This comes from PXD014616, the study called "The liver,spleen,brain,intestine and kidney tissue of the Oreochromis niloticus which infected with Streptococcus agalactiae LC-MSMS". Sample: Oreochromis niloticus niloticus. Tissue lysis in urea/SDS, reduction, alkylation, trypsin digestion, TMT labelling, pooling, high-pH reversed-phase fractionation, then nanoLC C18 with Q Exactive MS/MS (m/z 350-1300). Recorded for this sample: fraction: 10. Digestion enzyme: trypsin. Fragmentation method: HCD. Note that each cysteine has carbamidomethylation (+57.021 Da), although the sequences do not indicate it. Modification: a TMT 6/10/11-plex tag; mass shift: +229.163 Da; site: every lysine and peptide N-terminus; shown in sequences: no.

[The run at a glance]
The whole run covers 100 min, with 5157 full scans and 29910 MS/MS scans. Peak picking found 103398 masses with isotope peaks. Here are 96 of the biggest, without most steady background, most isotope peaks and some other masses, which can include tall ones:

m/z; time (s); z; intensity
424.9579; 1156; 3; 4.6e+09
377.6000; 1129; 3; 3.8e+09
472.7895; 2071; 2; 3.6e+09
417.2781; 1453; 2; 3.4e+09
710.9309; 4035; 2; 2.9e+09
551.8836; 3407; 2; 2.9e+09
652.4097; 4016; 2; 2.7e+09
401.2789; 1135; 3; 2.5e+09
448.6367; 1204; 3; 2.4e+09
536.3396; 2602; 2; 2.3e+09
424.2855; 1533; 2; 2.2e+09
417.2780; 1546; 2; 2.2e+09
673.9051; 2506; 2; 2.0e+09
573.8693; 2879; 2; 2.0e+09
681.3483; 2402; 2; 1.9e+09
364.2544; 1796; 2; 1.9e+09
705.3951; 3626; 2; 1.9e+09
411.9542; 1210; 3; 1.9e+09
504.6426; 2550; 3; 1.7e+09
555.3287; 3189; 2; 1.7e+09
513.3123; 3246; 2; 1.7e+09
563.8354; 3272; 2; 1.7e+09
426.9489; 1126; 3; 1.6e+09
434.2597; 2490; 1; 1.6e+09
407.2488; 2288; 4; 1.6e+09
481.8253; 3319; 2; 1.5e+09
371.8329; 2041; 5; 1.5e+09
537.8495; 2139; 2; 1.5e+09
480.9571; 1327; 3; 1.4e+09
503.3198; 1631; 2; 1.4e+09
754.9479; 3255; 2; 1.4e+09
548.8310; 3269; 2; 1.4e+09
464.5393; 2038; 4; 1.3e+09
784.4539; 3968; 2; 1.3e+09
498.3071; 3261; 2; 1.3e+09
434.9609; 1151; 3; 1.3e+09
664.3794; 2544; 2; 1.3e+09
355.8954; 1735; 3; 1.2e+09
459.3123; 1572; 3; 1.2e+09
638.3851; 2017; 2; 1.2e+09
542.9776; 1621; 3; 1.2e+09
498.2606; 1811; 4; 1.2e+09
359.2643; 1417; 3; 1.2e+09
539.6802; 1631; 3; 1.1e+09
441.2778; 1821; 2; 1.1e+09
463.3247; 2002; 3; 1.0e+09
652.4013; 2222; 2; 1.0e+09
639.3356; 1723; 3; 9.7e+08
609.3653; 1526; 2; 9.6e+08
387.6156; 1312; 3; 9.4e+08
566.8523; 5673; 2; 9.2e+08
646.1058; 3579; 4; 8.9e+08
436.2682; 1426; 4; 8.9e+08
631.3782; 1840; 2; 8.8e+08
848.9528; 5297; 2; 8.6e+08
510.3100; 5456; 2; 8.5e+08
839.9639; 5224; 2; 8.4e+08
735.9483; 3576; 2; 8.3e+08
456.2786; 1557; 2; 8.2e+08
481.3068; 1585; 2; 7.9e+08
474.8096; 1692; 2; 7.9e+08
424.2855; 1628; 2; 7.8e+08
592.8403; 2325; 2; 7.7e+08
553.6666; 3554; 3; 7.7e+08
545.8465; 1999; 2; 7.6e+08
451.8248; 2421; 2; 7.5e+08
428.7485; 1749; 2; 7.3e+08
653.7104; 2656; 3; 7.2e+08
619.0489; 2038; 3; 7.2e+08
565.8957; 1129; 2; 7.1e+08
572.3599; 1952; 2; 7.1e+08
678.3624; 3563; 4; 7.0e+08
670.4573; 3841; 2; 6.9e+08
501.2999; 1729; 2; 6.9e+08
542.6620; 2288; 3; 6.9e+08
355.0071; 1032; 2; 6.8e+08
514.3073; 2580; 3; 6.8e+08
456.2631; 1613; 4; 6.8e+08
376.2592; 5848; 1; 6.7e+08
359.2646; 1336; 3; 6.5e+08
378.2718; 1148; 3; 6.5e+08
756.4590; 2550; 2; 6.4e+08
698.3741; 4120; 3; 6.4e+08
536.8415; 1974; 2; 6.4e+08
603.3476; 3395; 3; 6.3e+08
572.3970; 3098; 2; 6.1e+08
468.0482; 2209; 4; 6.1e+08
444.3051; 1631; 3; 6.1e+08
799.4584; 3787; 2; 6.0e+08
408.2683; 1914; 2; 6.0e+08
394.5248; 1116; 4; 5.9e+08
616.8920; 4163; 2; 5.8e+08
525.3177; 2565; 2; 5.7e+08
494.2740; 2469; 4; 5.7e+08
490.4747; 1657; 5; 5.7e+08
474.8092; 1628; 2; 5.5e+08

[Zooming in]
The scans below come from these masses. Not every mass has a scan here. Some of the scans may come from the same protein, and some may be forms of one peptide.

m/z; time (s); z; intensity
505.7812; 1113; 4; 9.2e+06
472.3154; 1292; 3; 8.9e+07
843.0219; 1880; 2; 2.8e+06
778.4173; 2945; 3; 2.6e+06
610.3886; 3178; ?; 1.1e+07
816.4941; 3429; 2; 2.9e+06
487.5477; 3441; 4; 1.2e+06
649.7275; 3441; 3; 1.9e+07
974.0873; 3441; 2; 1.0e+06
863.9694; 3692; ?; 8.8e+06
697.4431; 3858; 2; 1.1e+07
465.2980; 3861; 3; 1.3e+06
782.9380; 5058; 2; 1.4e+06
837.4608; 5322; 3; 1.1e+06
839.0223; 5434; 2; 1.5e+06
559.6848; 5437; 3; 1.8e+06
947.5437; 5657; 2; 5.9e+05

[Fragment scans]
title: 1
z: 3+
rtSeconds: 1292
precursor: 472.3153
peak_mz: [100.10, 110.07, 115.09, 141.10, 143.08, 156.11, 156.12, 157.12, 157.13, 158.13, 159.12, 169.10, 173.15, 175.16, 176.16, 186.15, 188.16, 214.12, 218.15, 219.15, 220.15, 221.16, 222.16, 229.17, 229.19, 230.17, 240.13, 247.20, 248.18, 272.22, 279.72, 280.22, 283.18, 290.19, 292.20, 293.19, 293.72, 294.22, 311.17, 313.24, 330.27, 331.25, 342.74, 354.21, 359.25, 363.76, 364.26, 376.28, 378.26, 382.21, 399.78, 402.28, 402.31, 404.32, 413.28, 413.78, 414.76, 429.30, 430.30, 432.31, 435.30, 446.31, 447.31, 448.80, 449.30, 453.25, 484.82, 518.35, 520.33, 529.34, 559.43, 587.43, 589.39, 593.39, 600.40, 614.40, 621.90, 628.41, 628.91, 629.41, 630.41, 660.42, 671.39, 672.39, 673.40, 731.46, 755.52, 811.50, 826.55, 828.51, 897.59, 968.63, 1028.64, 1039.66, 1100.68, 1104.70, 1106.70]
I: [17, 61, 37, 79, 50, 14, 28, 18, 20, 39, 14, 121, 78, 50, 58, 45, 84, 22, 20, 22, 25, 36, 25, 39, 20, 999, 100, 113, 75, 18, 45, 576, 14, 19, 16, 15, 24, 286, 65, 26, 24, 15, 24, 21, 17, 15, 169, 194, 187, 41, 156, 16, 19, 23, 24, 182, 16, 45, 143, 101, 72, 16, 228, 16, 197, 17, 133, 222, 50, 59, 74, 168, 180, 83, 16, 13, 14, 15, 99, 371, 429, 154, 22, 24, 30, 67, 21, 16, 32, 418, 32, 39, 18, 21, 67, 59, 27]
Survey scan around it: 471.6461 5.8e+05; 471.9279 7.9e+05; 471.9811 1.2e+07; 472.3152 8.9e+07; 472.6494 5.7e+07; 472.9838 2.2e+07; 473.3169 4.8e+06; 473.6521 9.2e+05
Peaks accounted for: y1 at 376.28; y3 at 589.39; y4 at 660.42; y5 at 731.46; y6 at 828.51; y6²⁺ at 414.76; b1 at 587.43; b1²⁺ at 294.22; b2²⁺ at 342.74; b3 at 755.52; b3²⁺ at 378.26; b4 at 826.55; b4²⁺ at 413.78; b6 at 1039.66; b6²⁺ at 520.33; y1-NH3 at 359.25; y6-NH3 at 811.50; a1 at 559.43; internal PAA at 240.13; tag ion at 230.17
Matches: {"KPAAGRK": "80%"}
From: S1 RNA-binding domain-containing protein 1 (SRBD1, A0A669EEM9), if the peptide is right

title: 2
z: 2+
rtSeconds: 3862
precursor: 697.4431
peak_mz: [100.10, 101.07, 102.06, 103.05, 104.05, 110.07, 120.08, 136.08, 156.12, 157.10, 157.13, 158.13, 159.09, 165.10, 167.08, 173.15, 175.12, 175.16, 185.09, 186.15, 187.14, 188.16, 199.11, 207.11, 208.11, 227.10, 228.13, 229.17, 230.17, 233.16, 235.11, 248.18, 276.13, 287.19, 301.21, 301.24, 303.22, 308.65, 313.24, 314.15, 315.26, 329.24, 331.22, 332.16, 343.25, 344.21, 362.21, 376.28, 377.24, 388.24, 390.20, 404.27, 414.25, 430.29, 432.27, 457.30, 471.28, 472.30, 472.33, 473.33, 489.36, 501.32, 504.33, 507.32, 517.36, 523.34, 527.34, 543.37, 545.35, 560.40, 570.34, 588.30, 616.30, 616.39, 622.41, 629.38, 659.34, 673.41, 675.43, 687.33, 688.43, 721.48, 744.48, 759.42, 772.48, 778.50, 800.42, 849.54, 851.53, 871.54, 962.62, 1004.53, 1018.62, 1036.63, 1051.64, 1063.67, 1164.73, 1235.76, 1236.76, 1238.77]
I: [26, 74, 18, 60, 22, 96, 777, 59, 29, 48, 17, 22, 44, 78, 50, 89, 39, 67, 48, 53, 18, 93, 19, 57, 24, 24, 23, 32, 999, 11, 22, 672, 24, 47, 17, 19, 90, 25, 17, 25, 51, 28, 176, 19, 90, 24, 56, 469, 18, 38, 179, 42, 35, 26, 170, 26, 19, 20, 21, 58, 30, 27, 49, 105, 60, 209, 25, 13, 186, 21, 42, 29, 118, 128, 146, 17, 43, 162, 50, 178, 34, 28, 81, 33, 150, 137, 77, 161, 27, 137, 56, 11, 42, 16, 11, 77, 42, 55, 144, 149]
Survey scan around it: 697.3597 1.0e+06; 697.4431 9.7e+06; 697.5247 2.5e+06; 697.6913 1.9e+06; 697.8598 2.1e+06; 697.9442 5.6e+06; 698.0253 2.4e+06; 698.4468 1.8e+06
Peaks accounted for: y1 at 376.28; y2 at 523.34; y3 at 622.41; y4 at 721.48; y5 at 778.50; y6 at 849.54; y7 at 962.62; y8 at 1063.67; b1 at 331.22; b2 at 432.27; b3 at 545.35; b4 at 616.39; b5 at 673.41; b6 at 772.48; b7 at 871.54; b8 at 1018.62; b2-H2O at 414.25; b3-H2O at 527.34; a1 at 303.22; a2 at 404.27; a3 at 517.36; a6 at 744.48; parent-H2O²⁺ at 688.43; internal GV at 157.10; internal AGV at 228.13; F immonium at 120.08; tag ion at 230.17
Matches: {"TTIAGVVFK": "99%"}
From: Proteasome subunit beta (psmb13a, I3KVV5)

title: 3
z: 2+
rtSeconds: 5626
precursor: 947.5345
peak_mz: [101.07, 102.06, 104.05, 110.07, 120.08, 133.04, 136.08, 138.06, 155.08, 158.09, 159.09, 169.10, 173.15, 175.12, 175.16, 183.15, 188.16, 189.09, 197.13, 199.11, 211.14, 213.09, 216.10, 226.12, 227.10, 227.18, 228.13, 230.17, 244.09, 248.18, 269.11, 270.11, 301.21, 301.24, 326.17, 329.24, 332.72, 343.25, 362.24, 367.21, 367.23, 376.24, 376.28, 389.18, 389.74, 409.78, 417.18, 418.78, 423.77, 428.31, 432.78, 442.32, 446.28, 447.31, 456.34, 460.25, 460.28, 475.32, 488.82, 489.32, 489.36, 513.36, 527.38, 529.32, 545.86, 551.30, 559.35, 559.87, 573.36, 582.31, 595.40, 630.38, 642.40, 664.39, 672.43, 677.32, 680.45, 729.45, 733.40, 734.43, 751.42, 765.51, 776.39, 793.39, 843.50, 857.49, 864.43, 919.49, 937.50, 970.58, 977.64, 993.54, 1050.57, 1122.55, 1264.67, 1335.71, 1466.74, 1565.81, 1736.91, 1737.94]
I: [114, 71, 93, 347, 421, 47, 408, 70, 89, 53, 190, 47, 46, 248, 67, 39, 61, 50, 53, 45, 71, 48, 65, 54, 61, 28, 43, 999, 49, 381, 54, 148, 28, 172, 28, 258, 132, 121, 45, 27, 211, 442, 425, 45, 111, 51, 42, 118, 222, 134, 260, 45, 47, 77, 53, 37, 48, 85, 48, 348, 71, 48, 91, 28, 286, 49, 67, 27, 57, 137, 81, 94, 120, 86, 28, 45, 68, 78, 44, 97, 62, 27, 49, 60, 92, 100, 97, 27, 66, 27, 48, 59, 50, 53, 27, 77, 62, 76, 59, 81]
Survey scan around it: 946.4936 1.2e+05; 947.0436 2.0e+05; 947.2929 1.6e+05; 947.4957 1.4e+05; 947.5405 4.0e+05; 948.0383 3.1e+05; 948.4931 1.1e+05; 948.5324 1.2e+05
Peaks accounted for: y1 at 175.12; y4 at 582.31; y10 at 1264.67; y11 at 1335.71; y12 at 1466.74; y13 at 1565.81; b1 at 329.24; b2 at 428.31; b3 at 559.35; b4 at 630.38; b5 at 729.45; b6 at 843.50; y1-NH3 at 158.09; a1 at 301.24; Q immonium at 101.07; M immonium at 104.05; Y immonium at 136.08; tag ion at 230.17
Matches: {"VVMAVNILQDMLYR": "85%"}
From: Proteasome subunit beta (psmb13a, I3KVV5)

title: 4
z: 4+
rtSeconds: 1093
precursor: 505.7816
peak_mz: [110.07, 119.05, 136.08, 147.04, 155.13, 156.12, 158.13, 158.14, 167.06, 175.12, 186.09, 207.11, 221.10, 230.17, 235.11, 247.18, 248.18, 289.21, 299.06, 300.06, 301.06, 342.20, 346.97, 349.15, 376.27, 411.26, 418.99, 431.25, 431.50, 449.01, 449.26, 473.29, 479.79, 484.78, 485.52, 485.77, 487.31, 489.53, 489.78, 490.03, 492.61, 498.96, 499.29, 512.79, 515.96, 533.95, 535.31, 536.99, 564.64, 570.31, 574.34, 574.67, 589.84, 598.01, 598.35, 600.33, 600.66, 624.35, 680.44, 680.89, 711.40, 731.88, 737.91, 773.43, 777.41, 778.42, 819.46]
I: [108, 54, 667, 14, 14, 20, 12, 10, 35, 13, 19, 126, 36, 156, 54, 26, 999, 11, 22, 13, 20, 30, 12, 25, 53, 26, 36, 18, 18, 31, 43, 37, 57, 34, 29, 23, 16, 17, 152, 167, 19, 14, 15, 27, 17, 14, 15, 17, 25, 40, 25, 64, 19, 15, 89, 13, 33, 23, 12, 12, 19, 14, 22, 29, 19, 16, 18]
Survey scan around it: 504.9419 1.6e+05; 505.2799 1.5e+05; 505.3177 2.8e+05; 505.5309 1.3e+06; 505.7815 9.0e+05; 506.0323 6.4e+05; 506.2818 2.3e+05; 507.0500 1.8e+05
Peaks accounted for: no assignments
Matches: not identified

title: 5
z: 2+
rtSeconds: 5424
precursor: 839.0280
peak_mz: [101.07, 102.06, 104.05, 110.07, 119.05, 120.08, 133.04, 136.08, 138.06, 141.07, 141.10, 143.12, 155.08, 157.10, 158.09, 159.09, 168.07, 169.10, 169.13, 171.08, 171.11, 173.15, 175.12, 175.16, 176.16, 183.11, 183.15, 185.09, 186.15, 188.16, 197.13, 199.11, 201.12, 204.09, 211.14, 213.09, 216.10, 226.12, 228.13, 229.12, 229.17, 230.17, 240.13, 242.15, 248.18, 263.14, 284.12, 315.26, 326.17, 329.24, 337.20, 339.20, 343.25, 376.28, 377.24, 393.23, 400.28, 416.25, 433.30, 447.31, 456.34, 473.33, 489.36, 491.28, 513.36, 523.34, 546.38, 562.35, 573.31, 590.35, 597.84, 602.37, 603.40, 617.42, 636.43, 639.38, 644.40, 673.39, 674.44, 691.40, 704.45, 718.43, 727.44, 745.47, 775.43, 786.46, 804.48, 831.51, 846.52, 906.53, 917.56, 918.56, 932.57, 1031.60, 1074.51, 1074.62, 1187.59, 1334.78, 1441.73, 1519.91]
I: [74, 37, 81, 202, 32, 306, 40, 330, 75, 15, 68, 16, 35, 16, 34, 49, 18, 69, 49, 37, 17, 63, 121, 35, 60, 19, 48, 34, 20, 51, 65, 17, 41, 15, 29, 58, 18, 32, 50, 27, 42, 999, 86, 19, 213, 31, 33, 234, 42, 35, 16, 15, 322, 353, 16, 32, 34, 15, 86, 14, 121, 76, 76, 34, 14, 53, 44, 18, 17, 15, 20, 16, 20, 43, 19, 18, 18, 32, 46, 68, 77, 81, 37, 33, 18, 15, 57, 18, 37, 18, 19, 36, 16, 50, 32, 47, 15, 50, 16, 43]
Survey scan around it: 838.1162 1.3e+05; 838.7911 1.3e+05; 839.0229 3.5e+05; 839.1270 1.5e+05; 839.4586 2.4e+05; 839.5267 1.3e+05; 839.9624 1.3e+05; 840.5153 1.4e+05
Peaks accounted for: y1 at 376.28; y2 at 433.30; y3 at 546.38; y4 at 617.42; y5 at 674.44; y6 at 745.47; y7 at 846.52; y11 at 1334.78; b1 at 343.25; b2 at 456.34; b3 at 603.40; b4 at 718.43; b5 at 831.51; b6 at 932.57; a1 at 315.26; internal GAL at 242.15; F immonium at 120.08; tag ion at 230.17
Matches: {"ILFDITAGALGK": "90%"}
From: Charged multivesicular body protein 3 (CHMP3, I3KW69)

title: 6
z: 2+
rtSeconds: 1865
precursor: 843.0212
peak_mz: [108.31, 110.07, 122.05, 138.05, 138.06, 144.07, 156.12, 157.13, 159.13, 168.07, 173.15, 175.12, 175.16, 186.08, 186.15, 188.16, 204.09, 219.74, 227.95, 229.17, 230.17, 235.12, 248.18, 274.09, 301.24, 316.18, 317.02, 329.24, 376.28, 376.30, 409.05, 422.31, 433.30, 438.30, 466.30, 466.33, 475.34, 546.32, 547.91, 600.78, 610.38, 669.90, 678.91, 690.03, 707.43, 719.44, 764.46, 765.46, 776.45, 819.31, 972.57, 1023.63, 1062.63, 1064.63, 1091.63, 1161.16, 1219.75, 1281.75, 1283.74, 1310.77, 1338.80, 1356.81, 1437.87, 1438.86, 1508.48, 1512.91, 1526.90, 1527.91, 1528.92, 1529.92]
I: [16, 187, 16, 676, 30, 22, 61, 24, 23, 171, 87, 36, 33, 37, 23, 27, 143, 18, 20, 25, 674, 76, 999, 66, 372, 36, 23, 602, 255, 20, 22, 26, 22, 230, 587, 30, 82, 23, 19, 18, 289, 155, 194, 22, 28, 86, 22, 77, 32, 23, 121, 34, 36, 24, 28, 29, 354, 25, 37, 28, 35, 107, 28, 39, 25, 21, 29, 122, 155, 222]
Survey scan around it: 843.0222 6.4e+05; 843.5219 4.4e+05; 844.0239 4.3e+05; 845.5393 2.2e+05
Peaks accounted for: no assignments
Matches: no reliable match

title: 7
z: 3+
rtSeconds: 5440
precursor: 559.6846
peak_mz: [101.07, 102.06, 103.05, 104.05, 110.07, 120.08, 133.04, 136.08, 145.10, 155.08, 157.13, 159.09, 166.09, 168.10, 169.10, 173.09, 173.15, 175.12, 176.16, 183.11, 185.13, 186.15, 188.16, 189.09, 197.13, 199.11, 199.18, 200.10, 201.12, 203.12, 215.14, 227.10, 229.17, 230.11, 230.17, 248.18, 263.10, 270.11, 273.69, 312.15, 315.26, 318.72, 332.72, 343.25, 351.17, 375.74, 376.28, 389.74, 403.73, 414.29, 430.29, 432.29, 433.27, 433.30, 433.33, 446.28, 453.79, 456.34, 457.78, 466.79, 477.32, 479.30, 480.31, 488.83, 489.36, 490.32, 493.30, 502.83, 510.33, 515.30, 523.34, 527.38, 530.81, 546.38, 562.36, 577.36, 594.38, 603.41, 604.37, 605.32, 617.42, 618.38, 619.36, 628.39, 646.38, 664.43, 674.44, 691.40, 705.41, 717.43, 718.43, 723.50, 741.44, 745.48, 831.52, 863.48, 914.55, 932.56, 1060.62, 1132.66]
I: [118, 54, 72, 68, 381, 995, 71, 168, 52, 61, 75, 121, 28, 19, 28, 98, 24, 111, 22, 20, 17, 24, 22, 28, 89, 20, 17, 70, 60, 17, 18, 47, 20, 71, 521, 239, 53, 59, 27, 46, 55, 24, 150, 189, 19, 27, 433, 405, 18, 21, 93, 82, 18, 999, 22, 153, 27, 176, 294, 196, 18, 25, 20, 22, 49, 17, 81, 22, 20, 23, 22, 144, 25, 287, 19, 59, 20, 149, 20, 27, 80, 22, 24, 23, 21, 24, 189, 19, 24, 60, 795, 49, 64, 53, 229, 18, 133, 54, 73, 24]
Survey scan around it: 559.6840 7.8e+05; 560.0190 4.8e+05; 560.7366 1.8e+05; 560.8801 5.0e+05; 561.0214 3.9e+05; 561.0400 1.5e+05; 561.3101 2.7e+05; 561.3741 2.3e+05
Same neutral mass as scan 5, at another charge and at about the same time. Recurring here: scan 5's b5, b6, y1, y2, y3, y4, y5 and y6.
Peaks accounted for: y1 at 376.28; y2 at 433.30; y3 at 546.38; y3²⁺ at 273.69; y4 at 617.42; y5 at 674.44; y6 at 745.48; y8²⁺ at 480.31; b1 at 343.25; b2 at 456.34; b3 at 603.41; b4 at 718.43; b5 at 831.52; b6 at 932.56; b8 at 1060.62; b6-H2O at 914.55; a1 at 315.26; internal TA-CO at 145.10; internal TA-H2O at 155.08; internal AL-CO at 157.13; internal TA at 173.09; internal AL at 185.13; internal IT-H2O at 197.13; internal AGA at 200.10; internal IT at 215.14; internal TAG at 230.11; internal FD at 263.10; F immonium at 120.08; tag ion at 230.17
Matches: {"ILFDITAGALGK": "99%"}
From: Charged multivesicular body protein 3 (CHMP3, I3KW69)

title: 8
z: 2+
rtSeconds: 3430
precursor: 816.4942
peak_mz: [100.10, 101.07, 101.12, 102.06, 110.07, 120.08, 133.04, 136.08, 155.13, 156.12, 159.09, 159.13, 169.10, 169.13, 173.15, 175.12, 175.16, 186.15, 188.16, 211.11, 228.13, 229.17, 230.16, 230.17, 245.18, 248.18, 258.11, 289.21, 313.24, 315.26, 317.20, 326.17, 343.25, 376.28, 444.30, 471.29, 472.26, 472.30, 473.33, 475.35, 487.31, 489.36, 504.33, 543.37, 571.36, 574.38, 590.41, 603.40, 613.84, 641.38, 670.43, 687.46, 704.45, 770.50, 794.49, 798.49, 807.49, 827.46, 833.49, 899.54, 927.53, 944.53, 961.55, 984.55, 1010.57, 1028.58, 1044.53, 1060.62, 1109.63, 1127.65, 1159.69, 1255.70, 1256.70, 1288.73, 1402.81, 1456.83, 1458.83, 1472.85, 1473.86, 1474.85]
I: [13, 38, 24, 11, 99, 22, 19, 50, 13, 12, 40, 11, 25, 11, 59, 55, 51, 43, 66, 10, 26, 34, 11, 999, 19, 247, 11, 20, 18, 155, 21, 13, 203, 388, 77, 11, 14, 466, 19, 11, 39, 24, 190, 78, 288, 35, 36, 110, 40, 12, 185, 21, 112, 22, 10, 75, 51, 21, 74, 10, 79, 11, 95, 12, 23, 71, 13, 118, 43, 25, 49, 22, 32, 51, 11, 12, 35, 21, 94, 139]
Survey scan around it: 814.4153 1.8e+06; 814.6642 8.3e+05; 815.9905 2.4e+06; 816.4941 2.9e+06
Peaks accounted for: y1 at 376.28; y2 at 504.33; y3 at 603.40; y4 at 704.45; y5 at 833.49; y6 at 961.55; y7 at 1060.62; y8 at 1159.69; y9 at 1288.73; b1 at 343.25; b2 at 472.30; b3 at 571.36; b4 at 670.43; b5 at 798.49; b6 at 927.53; b7 at 1028.58; b8 at 1127.65; b9 at 1255.70; y2-NH3 at 487.31; y6-NH3 at 944.53; b7-H2O at 1010.57; b8-H2O at 1109.63; a1 at 315.26; a2 at 444.30; a3 at 543.37; a5 at 770.50; a6 at 899.54; internal VQ at 228.13; internal QE at 258.11; Q immonium at 101.07; E immonium at 102.06; tag ion at 230.17; b9 13C at 1256.70
Matches: {"LEVVQETVQK with an M+1 precursor": "99%"}
From: Proteasome subunit beta (psmb13a, I3KVV5)

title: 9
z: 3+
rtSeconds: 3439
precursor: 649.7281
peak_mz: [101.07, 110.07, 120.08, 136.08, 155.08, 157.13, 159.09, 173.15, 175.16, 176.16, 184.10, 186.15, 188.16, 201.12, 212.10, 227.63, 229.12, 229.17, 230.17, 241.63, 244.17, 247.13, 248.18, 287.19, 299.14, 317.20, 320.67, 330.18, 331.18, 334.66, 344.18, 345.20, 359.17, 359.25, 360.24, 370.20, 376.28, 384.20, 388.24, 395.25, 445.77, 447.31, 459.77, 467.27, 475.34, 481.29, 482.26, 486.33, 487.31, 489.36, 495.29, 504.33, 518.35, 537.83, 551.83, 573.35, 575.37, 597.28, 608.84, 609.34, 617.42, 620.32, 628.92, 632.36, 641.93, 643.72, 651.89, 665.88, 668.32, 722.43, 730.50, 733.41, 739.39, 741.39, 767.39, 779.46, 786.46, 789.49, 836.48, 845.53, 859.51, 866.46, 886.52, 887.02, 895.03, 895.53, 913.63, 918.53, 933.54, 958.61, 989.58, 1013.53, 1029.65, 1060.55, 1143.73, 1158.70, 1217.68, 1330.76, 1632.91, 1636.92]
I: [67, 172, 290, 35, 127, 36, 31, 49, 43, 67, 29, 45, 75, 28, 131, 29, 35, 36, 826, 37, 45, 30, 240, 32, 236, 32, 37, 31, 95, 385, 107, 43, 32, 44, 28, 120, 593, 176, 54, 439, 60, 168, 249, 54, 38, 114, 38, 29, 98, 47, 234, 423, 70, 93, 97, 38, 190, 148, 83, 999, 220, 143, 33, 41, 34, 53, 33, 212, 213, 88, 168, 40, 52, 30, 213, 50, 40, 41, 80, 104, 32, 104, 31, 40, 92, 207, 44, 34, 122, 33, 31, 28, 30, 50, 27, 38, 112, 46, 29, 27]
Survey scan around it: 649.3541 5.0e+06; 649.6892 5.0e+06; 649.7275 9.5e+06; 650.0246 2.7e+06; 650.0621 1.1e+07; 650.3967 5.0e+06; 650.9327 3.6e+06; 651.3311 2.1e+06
Peaks accounted for: y1 at 376.28; y2 at 504.33; y3 at 617.42; y4 at 730.50; y5 at 845.53; y6 at 958.61; y7 at 1029.65; y8 at 1158.70; b1 at 317.20; b3 at 789.49; b3²⁺ at 395.25; b4 at 918.53; b4²⁺ at 459.77; b5 at 989.58; b5²⁺ at 495.29; b6²⁺ at 551.83; b7 at 1217.68; b7²⁺ at 609.34; b8 at 1330.76; b8²⁺ at 665.88; b9²⁺ at 722.43; b10²⁺ at 786.46; y1-NH3 at 359.25; y2-H2O at 486.33; y2-NH3 at 487.31; parent-H2O³⁺ at 643.72; Q immonium at 101.07; tag ion at 230.17
Matches: {"SKDEALDLIQK": "99%"}
From: Peptidyl-prolyl cis-trans isomerase (PIN1, A0A669BPB3)

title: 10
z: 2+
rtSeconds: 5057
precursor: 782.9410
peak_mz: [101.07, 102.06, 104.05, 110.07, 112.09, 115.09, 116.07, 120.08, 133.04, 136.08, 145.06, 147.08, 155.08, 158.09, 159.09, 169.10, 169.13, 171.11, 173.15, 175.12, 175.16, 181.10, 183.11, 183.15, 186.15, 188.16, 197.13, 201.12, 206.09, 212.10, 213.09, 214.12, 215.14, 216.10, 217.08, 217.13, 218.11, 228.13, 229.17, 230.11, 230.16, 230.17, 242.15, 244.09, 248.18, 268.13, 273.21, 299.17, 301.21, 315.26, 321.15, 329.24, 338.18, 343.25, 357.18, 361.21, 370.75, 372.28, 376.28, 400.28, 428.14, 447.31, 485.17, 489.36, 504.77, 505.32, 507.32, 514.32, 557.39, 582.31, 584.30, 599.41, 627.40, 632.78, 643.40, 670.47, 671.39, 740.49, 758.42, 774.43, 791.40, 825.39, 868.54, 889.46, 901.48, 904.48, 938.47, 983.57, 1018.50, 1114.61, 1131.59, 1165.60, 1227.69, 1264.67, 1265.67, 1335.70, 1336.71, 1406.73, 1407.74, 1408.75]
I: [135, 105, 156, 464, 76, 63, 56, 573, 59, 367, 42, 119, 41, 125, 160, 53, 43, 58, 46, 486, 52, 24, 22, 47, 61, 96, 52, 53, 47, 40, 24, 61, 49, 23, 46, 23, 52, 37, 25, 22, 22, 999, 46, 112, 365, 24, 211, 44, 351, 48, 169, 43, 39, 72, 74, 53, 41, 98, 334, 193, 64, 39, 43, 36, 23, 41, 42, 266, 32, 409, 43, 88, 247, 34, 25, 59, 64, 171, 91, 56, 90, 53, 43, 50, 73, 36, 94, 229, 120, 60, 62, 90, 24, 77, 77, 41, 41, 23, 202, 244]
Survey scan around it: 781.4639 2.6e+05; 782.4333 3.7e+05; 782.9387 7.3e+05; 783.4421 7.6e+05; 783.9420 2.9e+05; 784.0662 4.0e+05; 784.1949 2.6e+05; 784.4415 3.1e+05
Against scan 3, this peptide measures about 329.19 Da lighter. Shared peaks include that scan's y1, y4 and y10. Moved by the same mass: scan 3's b6 to 514.32 (b3 here).
Peaks accounted for: y1 at 175.12; y2 at 338.18; y4 at 582.31; y6 at 825.39; y7 at 938.47; y9 at 1165.60; y10 at 1264.67; b1 at 301.21; b2 at 400.28; b3 at 514.32; b4 at 627.40; b5 at 740.49; b6 at 868.54; b7 at 983.57; b8 at 1114.61; b9 at 1227.69; y1-NH3 at 158.09; y2-NH3 at 321.15; a1 at 273.21; a2 at 372.28; a4 at 599.41; parent-NH3²⁺ at 774.43; internal LQD at 357.18; Q immonium at 101.07; M immonium at 104.05; R-NH3 immonium at 112.09; Y immonium at 136.08; tag ion at 230.17; y10 13C at 1265.67
Matches: {"AVNILQDMLYR": "99%"}
From: Proteasome subunit beta (psmb13a, I3KVV5)

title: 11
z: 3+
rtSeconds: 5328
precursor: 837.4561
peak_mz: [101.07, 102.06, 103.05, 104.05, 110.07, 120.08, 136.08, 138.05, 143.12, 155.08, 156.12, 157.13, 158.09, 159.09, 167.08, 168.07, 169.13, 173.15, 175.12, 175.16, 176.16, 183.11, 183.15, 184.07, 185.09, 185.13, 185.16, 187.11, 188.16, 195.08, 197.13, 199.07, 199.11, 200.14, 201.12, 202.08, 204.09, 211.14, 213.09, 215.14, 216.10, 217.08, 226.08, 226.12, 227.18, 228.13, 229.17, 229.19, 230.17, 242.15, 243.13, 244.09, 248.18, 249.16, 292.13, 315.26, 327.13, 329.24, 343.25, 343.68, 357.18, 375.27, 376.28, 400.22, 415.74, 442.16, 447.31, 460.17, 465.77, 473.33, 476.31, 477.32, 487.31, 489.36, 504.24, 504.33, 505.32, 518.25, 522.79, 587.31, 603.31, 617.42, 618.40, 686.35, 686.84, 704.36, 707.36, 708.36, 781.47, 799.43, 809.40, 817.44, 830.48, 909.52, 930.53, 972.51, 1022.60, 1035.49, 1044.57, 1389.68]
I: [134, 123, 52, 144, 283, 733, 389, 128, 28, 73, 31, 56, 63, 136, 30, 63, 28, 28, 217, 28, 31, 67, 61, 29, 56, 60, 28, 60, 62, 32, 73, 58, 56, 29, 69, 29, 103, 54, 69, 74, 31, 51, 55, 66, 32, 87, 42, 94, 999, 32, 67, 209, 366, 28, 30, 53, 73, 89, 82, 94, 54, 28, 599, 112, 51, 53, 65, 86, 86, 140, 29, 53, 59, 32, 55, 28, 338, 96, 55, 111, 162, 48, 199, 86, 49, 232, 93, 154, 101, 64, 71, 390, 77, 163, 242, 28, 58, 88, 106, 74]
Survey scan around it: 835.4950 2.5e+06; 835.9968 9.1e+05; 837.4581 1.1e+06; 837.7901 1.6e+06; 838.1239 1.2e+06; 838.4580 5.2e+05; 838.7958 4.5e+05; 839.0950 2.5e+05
Peaks accounted for: y1 at 376.28; y2 at 505.32; y3 at 618.40; y4 at 781.47; y6 at 909.52; y7 at 1022.60; b2 at 504.24; b3 at 603.31; b4 at 704.36; b5 at 817.44; b6 at 930.53; b7 at 1044.57; b10 at 1389.68; y2-H2O at 487.31; b4-H2O at 686.35; b5-H2O at 799.43; internal LAG at 242.15; internal AGY at 292.13; internal LNE at 357.18; internal NETD at 460.17; E immonium at 102.06; Y immonium at 136.08; tag ion at 230.17
Matches: {"CNVTLLNETDVLAGYLEK": "99%"}
From: Metastasis associated 1 family, member 2 (MTA2, A0A669B820)

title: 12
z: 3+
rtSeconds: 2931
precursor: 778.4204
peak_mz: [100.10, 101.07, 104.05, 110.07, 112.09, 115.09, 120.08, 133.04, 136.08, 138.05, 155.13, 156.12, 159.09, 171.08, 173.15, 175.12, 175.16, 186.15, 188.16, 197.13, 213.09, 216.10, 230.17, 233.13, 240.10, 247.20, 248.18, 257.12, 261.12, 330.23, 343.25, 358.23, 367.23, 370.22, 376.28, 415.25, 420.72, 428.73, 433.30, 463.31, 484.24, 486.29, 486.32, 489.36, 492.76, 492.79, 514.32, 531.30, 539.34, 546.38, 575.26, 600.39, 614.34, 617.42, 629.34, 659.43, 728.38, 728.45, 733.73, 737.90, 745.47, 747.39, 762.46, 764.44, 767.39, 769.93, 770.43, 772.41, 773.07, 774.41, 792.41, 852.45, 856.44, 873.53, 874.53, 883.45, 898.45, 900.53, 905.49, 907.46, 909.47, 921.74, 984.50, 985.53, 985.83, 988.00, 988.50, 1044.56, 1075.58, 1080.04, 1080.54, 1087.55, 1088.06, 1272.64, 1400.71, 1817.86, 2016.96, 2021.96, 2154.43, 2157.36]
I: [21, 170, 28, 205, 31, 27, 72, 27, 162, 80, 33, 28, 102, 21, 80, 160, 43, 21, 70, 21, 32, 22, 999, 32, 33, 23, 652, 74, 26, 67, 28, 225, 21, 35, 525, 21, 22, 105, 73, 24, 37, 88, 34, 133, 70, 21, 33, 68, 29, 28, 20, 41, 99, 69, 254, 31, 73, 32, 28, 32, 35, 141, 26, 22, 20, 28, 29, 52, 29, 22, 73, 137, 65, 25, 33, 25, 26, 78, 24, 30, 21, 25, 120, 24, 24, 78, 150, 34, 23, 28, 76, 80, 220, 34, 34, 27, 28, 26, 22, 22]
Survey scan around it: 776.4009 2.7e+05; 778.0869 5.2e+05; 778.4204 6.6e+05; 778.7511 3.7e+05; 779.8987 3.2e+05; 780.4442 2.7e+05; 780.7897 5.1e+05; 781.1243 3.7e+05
Peaks accounted for: y1 at 376.28; y2 at 539.34; y11²⁺ at 852.45; y14²⁺ at 988.00; b1 at 358.23; b2 at 415.25; b3 at 514.32; b4 at 629.34; b5 at 792.41; b6 at 905.49; b7²⁺ at 531.30; b7-NH3 at 1044.56; a1 at 330.23; a3 at 486.32; parent-NH3³⁺ at 772.41; Q immonium at 101.07; R-NH3 immonium at 112.09; Y immonium at 136.08; tag ion at 230.17; y14²⁺ 13C at 988.50
Matches: {"QGVDYIRPYQESQYK with an M+1 precursor": "99%"}
From: Proteasome subunit beta (psmb13a, I3KVV5)

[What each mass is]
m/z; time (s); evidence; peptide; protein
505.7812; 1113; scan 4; unknown; -
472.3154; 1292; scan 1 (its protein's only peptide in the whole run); KPAAGRK (uncertain); SRBD1, if the peptide is right (rests on one peptide)
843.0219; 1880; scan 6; unknown; -
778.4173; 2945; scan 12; QGVDYIRPYQESQYK with an M+1 precursor; psmb13a
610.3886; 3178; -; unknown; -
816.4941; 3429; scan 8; LEVVQETVQK with an M+1 precursor; psmb13a
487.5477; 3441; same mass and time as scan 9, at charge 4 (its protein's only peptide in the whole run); SKDEALDLIQK; PIN1 (rests on one peptide)
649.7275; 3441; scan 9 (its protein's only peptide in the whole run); SKDEALDLIQK; PIN1 (rests on one peptide)
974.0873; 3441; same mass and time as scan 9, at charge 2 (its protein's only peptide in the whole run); SKDEALDLIQK; PIN1 (rests on one peptide)
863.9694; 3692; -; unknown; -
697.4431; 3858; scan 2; TTIAGVVFK; psmb13a
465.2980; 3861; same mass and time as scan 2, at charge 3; TTIAGVVFK; psmb13a
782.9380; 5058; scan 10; AVNILQDMLYR; psmb13a
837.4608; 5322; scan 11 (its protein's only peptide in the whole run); CNVTLLNETDVLAGYLEK; MTA2 (rests on one peptide)
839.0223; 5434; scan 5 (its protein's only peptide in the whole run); ILFDITAGALGK; CHMP3 (rests on one peptide)
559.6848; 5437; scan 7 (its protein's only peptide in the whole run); ILFDITAGALGK; CHMP3 (rests on one peptide)
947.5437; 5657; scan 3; VVMAVNILQDMLYR; psmb13a

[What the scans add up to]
- Scans 2, 3, 8, 10 and 12: 5 peptides of Proteasome subunit beta (psmb13a, I3KVV5). These scans cover residues 42-50, 117-130, 222-236 and 262-271 of its 275 residues.